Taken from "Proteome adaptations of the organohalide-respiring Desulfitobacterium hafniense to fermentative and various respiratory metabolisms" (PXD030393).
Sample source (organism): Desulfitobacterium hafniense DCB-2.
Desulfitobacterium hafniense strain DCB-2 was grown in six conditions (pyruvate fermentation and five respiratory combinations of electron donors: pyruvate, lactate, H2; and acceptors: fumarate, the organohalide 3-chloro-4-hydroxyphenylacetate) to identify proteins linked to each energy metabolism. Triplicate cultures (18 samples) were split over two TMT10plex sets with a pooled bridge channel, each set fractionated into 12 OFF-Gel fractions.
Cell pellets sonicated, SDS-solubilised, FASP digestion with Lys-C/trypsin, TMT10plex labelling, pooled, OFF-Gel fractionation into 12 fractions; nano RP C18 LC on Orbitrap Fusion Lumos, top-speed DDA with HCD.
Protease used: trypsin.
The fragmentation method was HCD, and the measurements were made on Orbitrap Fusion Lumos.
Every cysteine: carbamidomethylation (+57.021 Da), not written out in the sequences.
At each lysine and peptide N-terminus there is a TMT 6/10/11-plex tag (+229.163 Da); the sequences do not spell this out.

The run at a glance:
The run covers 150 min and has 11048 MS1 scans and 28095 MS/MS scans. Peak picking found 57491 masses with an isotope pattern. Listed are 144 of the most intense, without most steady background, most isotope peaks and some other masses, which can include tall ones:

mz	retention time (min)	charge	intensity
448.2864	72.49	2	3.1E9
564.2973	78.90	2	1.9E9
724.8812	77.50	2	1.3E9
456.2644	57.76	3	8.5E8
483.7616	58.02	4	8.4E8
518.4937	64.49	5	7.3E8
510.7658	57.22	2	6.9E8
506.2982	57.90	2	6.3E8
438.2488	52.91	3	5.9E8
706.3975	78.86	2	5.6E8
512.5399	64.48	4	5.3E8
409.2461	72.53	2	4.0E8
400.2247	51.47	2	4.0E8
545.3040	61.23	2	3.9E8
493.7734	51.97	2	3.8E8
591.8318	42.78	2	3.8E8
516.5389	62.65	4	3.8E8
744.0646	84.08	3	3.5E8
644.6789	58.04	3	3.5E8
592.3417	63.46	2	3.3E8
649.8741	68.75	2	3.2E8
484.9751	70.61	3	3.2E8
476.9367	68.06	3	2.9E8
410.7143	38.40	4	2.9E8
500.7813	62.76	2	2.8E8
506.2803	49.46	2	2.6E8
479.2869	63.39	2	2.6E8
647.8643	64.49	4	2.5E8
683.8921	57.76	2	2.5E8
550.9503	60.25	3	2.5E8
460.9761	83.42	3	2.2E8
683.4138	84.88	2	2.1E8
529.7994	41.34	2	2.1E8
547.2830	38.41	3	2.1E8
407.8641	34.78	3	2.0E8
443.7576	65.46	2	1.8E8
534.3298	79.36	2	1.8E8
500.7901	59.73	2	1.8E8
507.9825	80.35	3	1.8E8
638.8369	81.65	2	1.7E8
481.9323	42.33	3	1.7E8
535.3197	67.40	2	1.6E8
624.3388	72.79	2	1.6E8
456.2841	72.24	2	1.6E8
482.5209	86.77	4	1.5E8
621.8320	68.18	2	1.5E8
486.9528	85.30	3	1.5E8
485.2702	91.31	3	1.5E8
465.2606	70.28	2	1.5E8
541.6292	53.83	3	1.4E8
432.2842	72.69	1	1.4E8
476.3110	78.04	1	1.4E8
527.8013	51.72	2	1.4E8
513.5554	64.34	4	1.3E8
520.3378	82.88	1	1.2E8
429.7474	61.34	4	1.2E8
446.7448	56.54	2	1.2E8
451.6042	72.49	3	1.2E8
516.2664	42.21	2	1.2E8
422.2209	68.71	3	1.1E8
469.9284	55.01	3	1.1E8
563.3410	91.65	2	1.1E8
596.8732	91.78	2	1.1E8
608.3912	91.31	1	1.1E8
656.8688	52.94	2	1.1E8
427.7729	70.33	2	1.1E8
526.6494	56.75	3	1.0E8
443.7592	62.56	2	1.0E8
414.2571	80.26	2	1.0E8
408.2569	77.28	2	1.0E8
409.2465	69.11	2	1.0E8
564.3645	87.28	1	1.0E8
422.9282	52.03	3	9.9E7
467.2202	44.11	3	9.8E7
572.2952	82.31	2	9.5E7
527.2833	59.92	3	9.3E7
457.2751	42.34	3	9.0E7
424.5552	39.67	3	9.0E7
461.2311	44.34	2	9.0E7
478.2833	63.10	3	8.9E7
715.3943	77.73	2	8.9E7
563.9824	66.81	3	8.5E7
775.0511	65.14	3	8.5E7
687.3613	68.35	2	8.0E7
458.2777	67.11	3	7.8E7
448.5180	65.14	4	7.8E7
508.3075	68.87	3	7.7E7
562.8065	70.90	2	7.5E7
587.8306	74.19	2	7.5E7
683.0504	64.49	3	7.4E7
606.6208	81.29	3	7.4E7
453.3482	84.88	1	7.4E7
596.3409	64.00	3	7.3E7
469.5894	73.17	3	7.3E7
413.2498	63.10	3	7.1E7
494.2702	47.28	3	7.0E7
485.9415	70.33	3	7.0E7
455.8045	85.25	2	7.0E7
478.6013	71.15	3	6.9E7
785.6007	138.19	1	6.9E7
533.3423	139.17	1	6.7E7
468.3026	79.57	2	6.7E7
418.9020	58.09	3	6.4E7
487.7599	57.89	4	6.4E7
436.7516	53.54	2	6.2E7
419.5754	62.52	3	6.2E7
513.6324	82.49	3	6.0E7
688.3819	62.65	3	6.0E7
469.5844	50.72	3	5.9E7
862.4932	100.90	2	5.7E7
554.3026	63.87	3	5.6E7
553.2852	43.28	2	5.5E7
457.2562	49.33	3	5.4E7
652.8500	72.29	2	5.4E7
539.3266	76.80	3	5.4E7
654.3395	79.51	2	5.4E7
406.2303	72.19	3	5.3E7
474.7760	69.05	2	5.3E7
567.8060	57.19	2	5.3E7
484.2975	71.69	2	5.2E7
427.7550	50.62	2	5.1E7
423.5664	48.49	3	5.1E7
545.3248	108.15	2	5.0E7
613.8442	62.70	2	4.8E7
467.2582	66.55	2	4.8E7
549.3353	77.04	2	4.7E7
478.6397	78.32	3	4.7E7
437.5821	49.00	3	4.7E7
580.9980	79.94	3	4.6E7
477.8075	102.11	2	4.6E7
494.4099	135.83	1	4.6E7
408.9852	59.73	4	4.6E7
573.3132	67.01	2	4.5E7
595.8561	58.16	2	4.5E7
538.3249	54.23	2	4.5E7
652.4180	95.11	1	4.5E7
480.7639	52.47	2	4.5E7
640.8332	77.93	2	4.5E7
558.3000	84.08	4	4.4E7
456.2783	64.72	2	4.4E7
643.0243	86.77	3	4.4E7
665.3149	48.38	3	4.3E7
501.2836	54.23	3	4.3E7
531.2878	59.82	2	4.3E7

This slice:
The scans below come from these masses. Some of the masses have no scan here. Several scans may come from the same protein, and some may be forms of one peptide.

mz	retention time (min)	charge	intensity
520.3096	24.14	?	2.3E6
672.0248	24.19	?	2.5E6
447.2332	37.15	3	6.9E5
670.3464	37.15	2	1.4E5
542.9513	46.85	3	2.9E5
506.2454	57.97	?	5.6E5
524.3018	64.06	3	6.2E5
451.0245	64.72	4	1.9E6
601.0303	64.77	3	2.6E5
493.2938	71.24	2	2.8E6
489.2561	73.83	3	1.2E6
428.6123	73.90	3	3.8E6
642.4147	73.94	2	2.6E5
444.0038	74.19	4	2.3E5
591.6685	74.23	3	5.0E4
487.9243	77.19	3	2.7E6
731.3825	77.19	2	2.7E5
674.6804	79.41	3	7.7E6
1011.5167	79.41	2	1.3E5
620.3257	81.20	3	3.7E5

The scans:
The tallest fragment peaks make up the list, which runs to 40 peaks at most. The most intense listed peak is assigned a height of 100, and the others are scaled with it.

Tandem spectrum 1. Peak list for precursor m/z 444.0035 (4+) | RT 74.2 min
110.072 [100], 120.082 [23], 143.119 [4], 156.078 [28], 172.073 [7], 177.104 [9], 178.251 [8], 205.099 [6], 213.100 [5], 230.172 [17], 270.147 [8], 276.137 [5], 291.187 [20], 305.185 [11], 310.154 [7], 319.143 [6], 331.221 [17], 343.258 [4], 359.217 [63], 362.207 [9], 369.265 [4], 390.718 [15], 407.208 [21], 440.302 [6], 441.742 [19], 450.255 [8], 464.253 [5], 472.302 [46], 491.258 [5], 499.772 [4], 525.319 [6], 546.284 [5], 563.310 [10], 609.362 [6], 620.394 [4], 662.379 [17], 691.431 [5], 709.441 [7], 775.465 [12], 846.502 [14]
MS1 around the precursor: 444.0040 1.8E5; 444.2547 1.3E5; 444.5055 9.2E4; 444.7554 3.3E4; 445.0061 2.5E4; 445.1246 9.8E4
Candidate: EIHNGFALVRPPGH [near certain]
Protein: Histone deacetylase superfamily (Dhaf_2733, B8FWE7)
Marked peaks:
110.072	imm. H
120.082	imm. F
156.078	y1+
172.073	internal-NG
177.104	internal-GF-CO
205.099	internal-GF
213.100	y2+
230.172	intact tag
276.137	internal-GFA
305.185	b3++
310.154	y3+
319.143	internal-NGF
331.221	a1+
359.217	b1+
362.207	b4++
369.265	internal-LVR
390.718	b5++
407.208	y4+
440.302	internal-ALVR
464.253	b6++
472.302	b2+
491.258	b7-NH3++
499.772	b7++
546.284	y5-NH3+
563.310	y5+
609.362	b3+
662.379	y6+
775.465	y7+
846.502	y8+

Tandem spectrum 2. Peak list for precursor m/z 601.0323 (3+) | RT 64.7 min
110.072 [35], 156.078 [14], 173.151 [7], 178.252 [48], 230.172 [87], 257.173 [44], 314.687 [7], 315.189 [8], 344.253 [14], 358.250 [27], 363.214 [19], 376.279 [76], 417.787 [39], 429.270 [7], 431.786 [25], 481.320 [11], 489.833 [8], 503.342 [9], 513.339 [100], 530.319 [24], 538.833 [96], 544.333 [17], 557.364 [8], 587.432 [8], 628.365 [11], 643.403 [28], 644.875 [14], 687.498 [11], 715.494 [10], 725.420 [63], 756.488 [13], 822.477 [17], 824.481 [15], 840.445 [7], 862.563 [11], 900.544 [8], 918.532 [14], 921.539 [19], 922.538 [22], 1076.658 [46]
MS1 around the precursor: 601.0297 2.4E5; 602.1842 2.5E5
Candidate: KGAFVDPDHK [near certain]
Protein: Ferredoxin (Dhaf_4322, B8FUQ7)
Marked peaks:
110.072	imm. H
230.172	intact tag
257.173	y2++
314.687	y3++
358.250	b3++
363.214	y4++
376.279	y1+
431.786	b4++
481.320	b5++
513.339	y2+
530.319	b6-NH3++
538.833	b6++
587.432	b1+
628.365	y3+
644.875	b8++
687.498	a3+
715.494	b3+
725.420	y4+
840.445	y5+
862.563	b4+
1076.658	b6+

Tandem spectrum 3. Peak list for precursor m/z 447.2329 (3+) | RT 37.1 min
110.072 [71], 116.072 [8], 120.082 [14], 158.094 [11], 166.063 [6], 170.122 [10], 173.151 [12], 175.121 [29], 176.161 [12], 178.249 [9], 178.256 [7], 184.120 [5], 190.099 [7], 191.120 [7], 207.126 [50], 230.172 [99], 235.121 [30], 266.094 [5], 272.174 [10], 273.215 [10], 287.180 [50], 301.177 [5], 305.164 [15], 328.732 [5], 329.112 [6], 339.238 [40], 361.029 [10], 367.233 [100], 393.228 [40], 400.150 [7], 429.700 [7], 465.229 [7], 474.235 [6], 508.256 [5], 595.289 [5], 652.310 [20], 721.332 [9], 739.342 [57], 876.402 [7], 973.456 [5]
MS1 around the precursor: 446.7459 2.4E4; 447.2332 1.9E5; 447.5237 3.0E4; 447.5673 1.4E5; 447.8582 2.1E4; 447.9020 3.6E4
Candidate: HPHSGSN(deam)AFR [near certain]
Protein: Histone deacetylase superfamily (Dhaf_2733, B8FWE7)
Marked peaks:
110.072	imm. H
120.082	imm. F
158.094	y1-NH3+
175.121	y1+
184.120	b1++
207.126	internal-PH-CO
230.172	intact tag
235.121	internal-PH
301.177	b3++
305.164	y2-NH3+
339.238	a1+
367.233	b1+
393.228	y3+
429.700	y8-H2O++
465.229	b7-H2O++
474.235	b7++
508.256	y4+
595.289	y5+
652.310	y6+
721.332	y7-H2O+
739.342	y7+
876.402	y8+
973.456	y9+

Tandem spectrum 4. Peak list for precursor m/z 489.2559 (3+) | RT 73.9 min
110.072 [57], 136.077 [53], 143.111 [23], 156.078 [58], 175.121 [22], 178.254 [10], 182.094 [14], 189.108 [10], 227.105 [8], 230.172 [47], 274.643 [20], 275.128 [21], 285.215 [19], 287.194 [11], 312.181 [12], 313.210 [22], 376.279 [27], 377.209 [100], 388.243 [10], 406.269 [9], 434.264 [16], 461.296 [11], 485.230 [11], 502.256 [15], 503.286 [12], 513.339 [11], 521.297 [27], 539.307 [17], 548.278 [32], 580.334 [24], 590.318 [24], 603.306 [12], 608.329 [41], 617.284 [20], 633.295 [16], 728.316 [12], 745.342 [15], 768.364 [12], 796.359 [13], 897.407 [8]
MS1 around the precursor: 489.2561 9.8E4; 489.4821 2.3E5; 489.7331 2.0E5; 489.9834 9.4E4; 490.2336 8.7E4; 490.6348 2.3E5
Candidate: GFSSLQDW(kyn)HR [very likely]
Protein: Amidohydrolase (Dhaf_2941, B8FYP1)
Marked peaks:
110.072	imm. H
175.121	y1+
230.172	intact tag
287.194	b1+
312.181	y2+
406.269	a2+
434.264	b2+
485.230	y3-NH3+
502.256	y3+
503.286	b3-H2O+
521.297	b3+
580.334	a4+
590.318	b4-H2O+
608.329	b4+
617.284	y4+
728.316	y5-NH3+
745.342	y5+

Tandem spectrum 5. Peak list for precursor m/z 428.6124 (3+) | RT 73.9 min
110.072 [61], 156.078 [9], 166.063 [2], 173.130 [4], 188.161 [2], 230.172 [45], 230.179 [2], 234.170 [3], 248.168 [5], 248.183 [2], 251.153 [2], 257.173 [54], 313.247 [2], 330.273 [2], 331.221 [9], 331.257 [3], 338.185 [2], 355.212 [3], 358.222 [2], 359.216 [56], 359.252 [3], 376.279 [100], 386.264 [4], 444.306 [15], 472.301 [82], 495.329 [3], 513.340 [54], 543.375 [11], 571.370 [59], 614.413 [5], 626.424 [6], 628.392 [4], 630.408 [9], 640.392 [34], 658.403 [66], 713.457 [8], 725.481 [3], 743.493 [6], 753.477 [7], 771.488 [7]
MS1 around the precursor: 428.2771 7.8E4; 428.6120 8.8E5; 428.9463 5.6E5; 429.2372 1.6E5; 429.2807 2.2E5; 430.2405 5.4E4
Candidate: ELVSLHK [near certain]
Protein: Circadian input-output histidine kinase CikA (Dhaf_1284, B8G222)
Marked peaks:
110.072	imm. H
230.172	intact tag
251.153	internal-LH
257.173	y2++
331.221	a1+
338.185	internal-SLH
359.216	b1+
359.252	y1-NH3+
376.279	y1+
444.306	a2+
472.301	b2+
495.329	y2-H2O+
513.340	y2+
543.375	a3+
571.370	b3+
626.424	y3+
630.408	a4+
640.392	b4-H2O+
658.403	b4+
713.457	y4+
743.493	a5+
753.477	b5-H2O+
771.488	b5+

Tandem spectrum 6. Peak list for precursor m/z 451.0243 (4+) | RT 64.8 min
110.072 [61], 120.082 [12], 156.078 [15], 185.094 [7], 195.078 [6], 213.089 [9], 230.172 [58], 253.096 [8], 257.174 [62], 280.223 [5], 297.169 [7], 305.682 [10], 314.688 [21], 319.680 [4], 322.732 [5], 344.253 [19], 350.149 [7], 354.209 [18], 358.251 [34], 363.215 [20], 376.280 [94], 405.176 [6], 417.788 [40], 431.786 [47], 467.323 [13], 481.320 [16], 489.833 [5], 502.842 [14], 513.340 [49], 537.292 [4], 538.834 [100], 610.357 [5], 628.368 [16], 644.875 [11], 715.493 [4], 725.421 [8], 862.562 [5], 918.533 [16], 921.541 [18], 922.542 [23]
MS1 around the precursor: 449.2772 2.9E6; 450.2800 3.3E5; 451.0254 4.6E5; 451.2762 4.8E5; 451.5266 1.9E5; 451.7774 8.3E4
The same neutral mass as scan 2, in a different charge state and at about the same time. Recurring here: that scan's b8++, y1+, y2+, y2++, y3+, y3++, y4+ and y4++.
Candidate: KGAFVDPDHK [near certain]
Protein: Ferredoxin (Dhaf_4322, B8FUQ7)
Marked peaks:
110.072	imm. H
120.082	imm. F
185.094	internal-DP-CO
213.089	internal-DP
230.172	intact tag
253.096	internal-DH
257.174	y2++
305.682	y3-H2O++
314.688	y3++
322.732	b2++
350.149	internal-PDH
354.209	y4-H2O++
358.251	b3++
363.215	y4++
376.280	y1+
431.786	b4++
481.320	b5++
513.340	y2+
538.834	b6++
610.357	y3-H2O+
628.368	y3+
644.875	b8++
715.493	b3+
725.421	y4+
862.562	b4+

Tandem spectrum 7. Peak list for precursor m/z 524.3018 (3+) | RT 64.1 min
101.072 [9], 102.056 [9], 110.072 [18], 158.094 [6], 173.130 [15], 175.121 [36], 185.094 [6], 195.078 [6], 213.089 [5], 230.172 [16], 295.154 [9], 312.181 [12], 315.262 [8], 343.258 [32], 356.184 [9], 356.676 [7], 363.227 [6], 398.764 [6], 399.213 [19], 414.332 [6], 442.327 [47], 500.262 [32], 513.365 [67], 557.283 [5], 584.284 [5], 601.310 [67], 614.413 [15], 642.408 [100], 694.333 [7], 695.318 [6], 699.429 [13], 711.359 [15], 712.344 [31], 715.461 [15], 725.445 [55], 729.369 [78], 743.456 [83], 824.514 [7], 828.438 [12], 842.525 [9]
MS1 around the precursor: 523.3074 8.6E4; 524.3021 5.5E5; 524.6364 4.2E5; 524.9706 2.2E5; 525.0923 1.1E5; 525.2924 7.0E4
Candidate: LVAETVQTTSHR [near certain]
Protein: Sigma54 specific transcriptional regulator, Fis family (Dhaf_0464, B8G208)
Marked peaks:
101.072	imm. Q
102.056	imm. E
110.072	imm. H
158.094	y1-NH3+
175.121	y1+
230.172	intact tag
295.154	y2-NH3+
312.181	y2+
315.262	a1+
343.258	b1+
356.184	y6-H2O++
356.676	y6-NH3++
399.213	y3+
414.332	a2+
442.327	b2+
500.262	y4+
513.365	b3+
584.284	y5-NH3+
601.310	y5+
614.413	a4+
642.408	b4+
711.359	y6-H2O+
712.344	y6-NH3+
715.461	a5+
725.445	b5-H2O+
729.369	y6+
743.456	b5+
824.514	b6-H2O+
828.438	y7+
842.525	b6+

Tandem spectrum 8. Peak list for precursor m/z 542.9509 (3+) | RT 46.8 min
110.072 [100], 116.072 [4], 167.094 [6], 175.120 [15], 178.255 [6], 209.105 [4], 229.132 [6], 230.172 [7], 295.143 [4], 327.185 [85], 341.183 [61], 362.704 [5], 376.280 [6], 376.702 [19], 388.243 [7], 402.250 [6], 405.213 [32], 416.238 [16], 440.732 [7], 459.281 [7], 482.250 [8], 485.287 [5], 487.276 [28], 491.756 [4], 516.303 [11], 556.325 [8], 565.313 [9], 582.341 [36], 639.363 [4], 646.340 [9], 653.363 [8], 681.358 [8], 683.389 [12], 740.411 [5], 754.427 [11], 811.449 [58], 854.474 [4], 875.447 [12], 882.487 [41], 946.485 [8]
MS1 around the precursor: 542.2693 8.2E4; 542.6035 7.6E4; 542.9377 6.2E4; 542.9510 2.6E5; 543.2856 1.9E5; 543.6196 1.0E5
Candidate: GEAGHAGATPM(ox)NLR [near certain]
Protein: Amidase, hydantoinase/carbamoylase family (Dhaf_1179, B8G122)
Marked peaks:
110.072	imm. H
175.120	y1+
209.105	internal-HA
230.172	intact tag
341.183	b5++
376.702	b6++
388.243	a2+
402.250	y3+
405.213	b7++
416.238	b2+
440.732	b8++
459.281	a3+
482.250	b9-H2O++
485.287	y4-CH4SO+
487.276	b3+
582.341	y5-CH4SO+
646.340	y5+
653.363	a5+
681.358	b5+
683.389	y6-CH4SO+
754.427	y7-CH4SO+
811.449	y8-CH4SO+
875.447	y8+
882.487	y9-CH4SO+
946.485	y9+

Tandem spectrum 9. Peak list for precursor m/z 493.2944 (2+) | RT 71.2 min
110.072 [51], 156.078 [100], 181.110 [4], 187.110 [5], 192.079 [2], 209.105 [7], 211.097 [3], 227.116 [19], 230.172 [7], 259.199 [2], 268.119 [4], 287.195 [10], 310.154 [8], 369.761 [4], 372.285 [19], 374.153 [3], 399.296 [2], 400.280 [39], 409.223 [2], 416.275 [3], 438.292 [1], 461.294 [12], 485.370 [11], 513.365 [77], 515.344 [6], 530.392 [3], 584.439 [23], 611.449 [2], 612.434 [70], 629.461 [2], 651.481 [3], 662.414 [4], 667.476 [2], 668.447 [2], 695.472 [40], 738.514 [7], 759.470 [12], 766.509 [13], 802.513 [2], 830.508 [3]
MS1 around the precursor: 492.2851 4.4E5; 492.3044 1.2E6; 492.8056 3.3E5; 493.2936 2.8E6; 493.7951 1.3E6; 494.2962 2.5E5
Candidate: GILVM(ox)AH [near certain]
Protein: Amidohydrolase (Dhaf_2941, B8FYP1)
Marked peaks:
110.072	imm. H
156.078	y1+
209.105	y2-H2O+
227.116	y2+
230.172	intact tag
259.199	a1+
287.195	b1+
310.154	y3-CH4SO+
372.285	a2+
374.153	y3+
400.280	b2+
409.223	y4-CH4SO+
461.294	precursor-CH4SO++
485.370	a3+
513.365	b3+
584.439	a4+
612.434	b4+
695.472	b5-CH4SO+
759.470	b5+
766.509	b6-CH4SO+
802.513	a6+
830.508	b6+

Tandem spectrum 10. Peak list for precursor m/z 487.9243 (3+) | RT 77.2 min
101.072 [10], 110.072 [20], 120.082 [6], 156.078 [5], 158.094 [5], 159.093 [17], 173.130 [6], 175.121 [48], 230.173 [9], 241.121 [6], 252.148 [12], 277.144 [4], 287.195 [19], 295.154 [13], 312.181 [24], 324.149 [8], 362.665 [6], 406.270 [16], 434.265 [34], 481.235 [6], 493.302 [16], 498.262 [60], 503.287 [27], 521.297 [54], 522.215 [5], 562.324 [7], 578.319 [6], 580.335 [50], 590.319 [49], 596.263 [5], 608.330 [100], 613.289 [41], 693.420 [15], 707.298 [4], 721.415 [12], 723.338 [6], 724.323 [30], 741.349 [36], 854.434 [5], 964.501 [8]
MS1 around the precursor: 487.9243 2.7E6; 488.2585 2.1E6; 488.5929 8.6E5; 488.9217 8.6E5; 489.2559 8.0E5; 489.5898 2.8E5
Against scan 4, the neutral mass is about 3.99 Da lighter. The peaks in common include that scan's b1+, b2+, b3+, b4+, y1+ and y2+. Shifted by that mass: that scan's y3+ to 498.262, y4+ to 613.289, y5+ to 741.349.
Candidate: GFSSLQDWHR [near certain]
Protein: Amidohydrolase (Dhaf_2941, B8FYP1)
Marked peaks:
101.072	imm. Q
110.072	imm. H
120.082	imm. F
158.094	y1-NH3+
159.093	imm. W
175.121	y1+
230.173	intact tag
241.121	y3-NH3++
287.195	b1+
295.154	y2-NH3+
312.181	y2+
324.149	internal-WH
362.665	y5-NH3++
406.270	a2+
434.265	b2+
481.235	y3-NH3+
493.302	a3+
498.262	y3+
503.287	b3-H2O+
521.297	b3+
580.335	a4+
590.319	b4-H2O+
596.263	y4-NH3+
608.330	b4+
613.289	y4+
693.420	a5+
721.415	b5+
723.338	y5-H2O+
724.323	y5-NH3+
741.349	y5+
854.434	y6+
964.501	b7+

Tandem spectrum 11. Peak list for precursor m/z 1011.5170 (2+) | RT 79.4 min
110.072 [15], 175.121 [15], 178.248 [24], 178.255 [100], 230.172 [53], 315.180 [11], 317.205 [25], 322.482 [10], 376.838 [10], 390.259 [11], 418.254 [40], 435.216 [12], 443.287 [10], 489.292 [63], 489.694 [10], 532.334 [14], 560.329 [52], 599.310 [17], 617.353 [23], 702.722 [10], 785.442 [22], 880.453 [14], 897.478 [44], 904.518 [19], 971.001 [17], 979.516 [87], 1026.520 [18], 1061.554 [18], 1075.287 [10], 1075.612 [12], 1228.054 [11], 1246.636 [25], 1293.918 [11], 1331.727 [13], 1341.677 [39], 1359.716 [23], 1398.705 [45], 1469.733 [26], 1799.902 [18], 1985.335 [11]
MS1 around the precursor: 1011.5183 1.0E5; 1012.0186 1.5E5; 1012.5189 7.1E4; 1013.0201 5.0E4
Candidate: STAAGPAFEGAGIFHGM(ox)R [very likely]; STAAGPAFEGAGIFH(ox)GMR [long shot]
Too few site-determining ions to place the modification firmly.
Protein: Ferredoxin (Dhaf_4322, B8FUQ7)
Marked peaks, assuming the first:
110.072	imm. H
175.121	y1+
230.172	intact tag
315.180	y3-CH4SO+
317.205	b1+
390.259	a2+
418.254	b2+
489.292	b3+
532.334	a4+
560.329	b4+
599.310	y5-CH4SO+
617.353	b5+
785.442	b7+
897.478	y9-CH4SO+
979.516	precursor-CH4SO++
1026.520	y10-CH4SO+
1061.554	b9+
1246.636	b12+
1331.727	a13+
1341.677	y13-CH4SO+
1359.716	b13+
1398.705	y14-CH4SO+
1469.733	y15-CH4SO+

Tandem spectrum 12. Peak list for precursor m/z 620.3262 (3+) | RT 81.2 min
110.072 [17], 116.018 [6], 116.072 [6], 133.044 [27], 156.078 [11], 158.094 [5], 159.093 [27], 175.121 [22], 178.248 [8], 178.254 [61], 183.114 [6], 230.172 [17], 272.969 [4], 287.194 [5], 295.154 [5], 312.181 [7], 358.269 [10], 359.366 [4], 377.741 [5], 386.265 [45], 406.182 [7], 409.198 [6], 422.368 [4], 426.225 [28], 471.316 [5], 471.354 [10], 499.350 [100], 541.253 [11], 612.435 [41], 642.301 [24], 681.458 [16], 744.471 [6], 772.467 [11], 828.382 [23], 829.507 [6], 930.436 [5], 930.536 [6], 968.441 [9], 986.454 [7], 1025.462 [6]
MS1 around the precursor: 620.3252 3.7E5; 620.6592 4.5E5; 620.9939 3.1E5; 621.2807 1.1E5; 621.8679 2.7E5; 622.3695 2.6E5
Candidate: GVILCTGTWTDNHR [near certain]
Protein: Fumarate reductase/succinate dehydrogenase flavoprotein domain protein (Dhaf_2507, B8FUC1)
Marked peaks:
110.072	imm. H
133.044	imm. C(cam)
158.094	y1-NH3+
159.093	imm. W
175.121	y1+
230.172	intact tag
287.194	b1+
295.154	y2-NH3+
312.181	y2+
358.269	a2+
386.265	b2+
406.182	y6-NH3++
409.198	y3-NH3+
426.225	y3+
471.354	a3+
499.350	b3+
541.253	y4+
612.435	b4+
642.301	y5+
744.471	a5+
772.467	b5+
828.382	y6+
930.536	b7+
968.441	y8-H2O+
986.454	y8+

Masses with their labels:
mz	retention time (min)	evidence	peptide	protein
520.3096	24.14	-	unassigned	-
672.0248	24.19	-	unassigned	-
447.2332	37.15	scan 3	HPHSGSN(deam)AFR	Histone deacetylase superfamily (B8FWE7)
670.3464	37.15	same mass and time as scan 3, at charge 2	HPHSGSN(deam)AFR	Histone deacetylase superfamily (B8FWE7)
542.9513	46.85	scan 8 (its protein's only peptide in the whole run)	GEAGHAGATPM(ox)NLR	Amidase, hydantoinase/carbamoylase family (B8G122) (rests on one peptide)
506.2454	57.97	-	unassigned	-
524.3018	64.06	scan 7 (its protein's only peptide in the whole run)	LVAETVQTTSHR	Sigma54 specific transcriptional regulator, Fis family (B8G208) (rests on one peptide)
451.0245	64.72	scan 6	KGAFVDPDHK	Ferredoxin (B8FUQ7)
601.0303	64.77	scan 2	KGAFVDPDHK	Ferredoxin (B8FUQ7)
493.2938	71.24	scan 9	GILVM(ox)AH	Amidohydrolase (B8FYP1)
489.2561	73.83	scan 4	GFSSLQDW(kyn)HR	Amidohydrolase (B8FYP1)
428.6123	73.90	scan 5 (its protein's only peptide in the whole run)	ELVSLHK	Circadian input-output histidine kinase CikA (B8G222) (rests on one peptide)
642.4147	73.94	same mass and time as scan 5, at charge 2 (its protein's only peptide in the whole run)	ELVSLHK	Circadian input-output histidine kinase CikA (B8G222) (rests on one peptide)
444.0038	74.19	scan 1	EIHNGFALVRPPGH	Histone deacetylase superfamily (B8FWE7)
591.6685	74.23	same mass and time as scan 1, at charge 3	EIHNGFALVRPPGH	Histone deacetylase superfamily (B8FWE7)
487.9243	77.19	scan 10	GFSSLQDWHR	Amidohydrolase (B8FYP1)
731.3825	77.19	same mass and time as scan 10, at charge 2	GFSSLQDWHR	Amidohydrolase (B8FYP1)
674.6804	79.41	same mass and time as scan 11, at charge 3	STAAGPAFEGAGIFHGM(ox)R (site uncertain)	Ferredoxin (B8FUQ7)
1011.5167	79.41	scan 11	STAAGPAFEGAGIFHGM(ox)R (site uncertain)	Ferredoxin (B8FUQ7)
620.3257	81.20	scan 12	GVILCTGTWTDNHR	Fumarate reductase/succinate dehydrogenase flavoprotein domain protein (B8FUC1)

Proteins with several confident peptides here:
- Scans 1 and 3: 2 peptides of Histone deacetylase superfamily (Dhaf_2733, B8FWE7). These scans cover residues 94-107 and 304-313 of its 441 residues.
- Scans 2, 6 and 11: 2 peptides of Ferredoxin (Dhaf_4322, B8FUQ7). These scans cover residues 379-396 and 446-455 of its 611 residues.
- Scans 4, 9 and 10: 2 peptides of Amidohydrolase (Dhaf_2941, B8FYP1). These scans cover residues 171-180 and 230-236 of its 390 residues.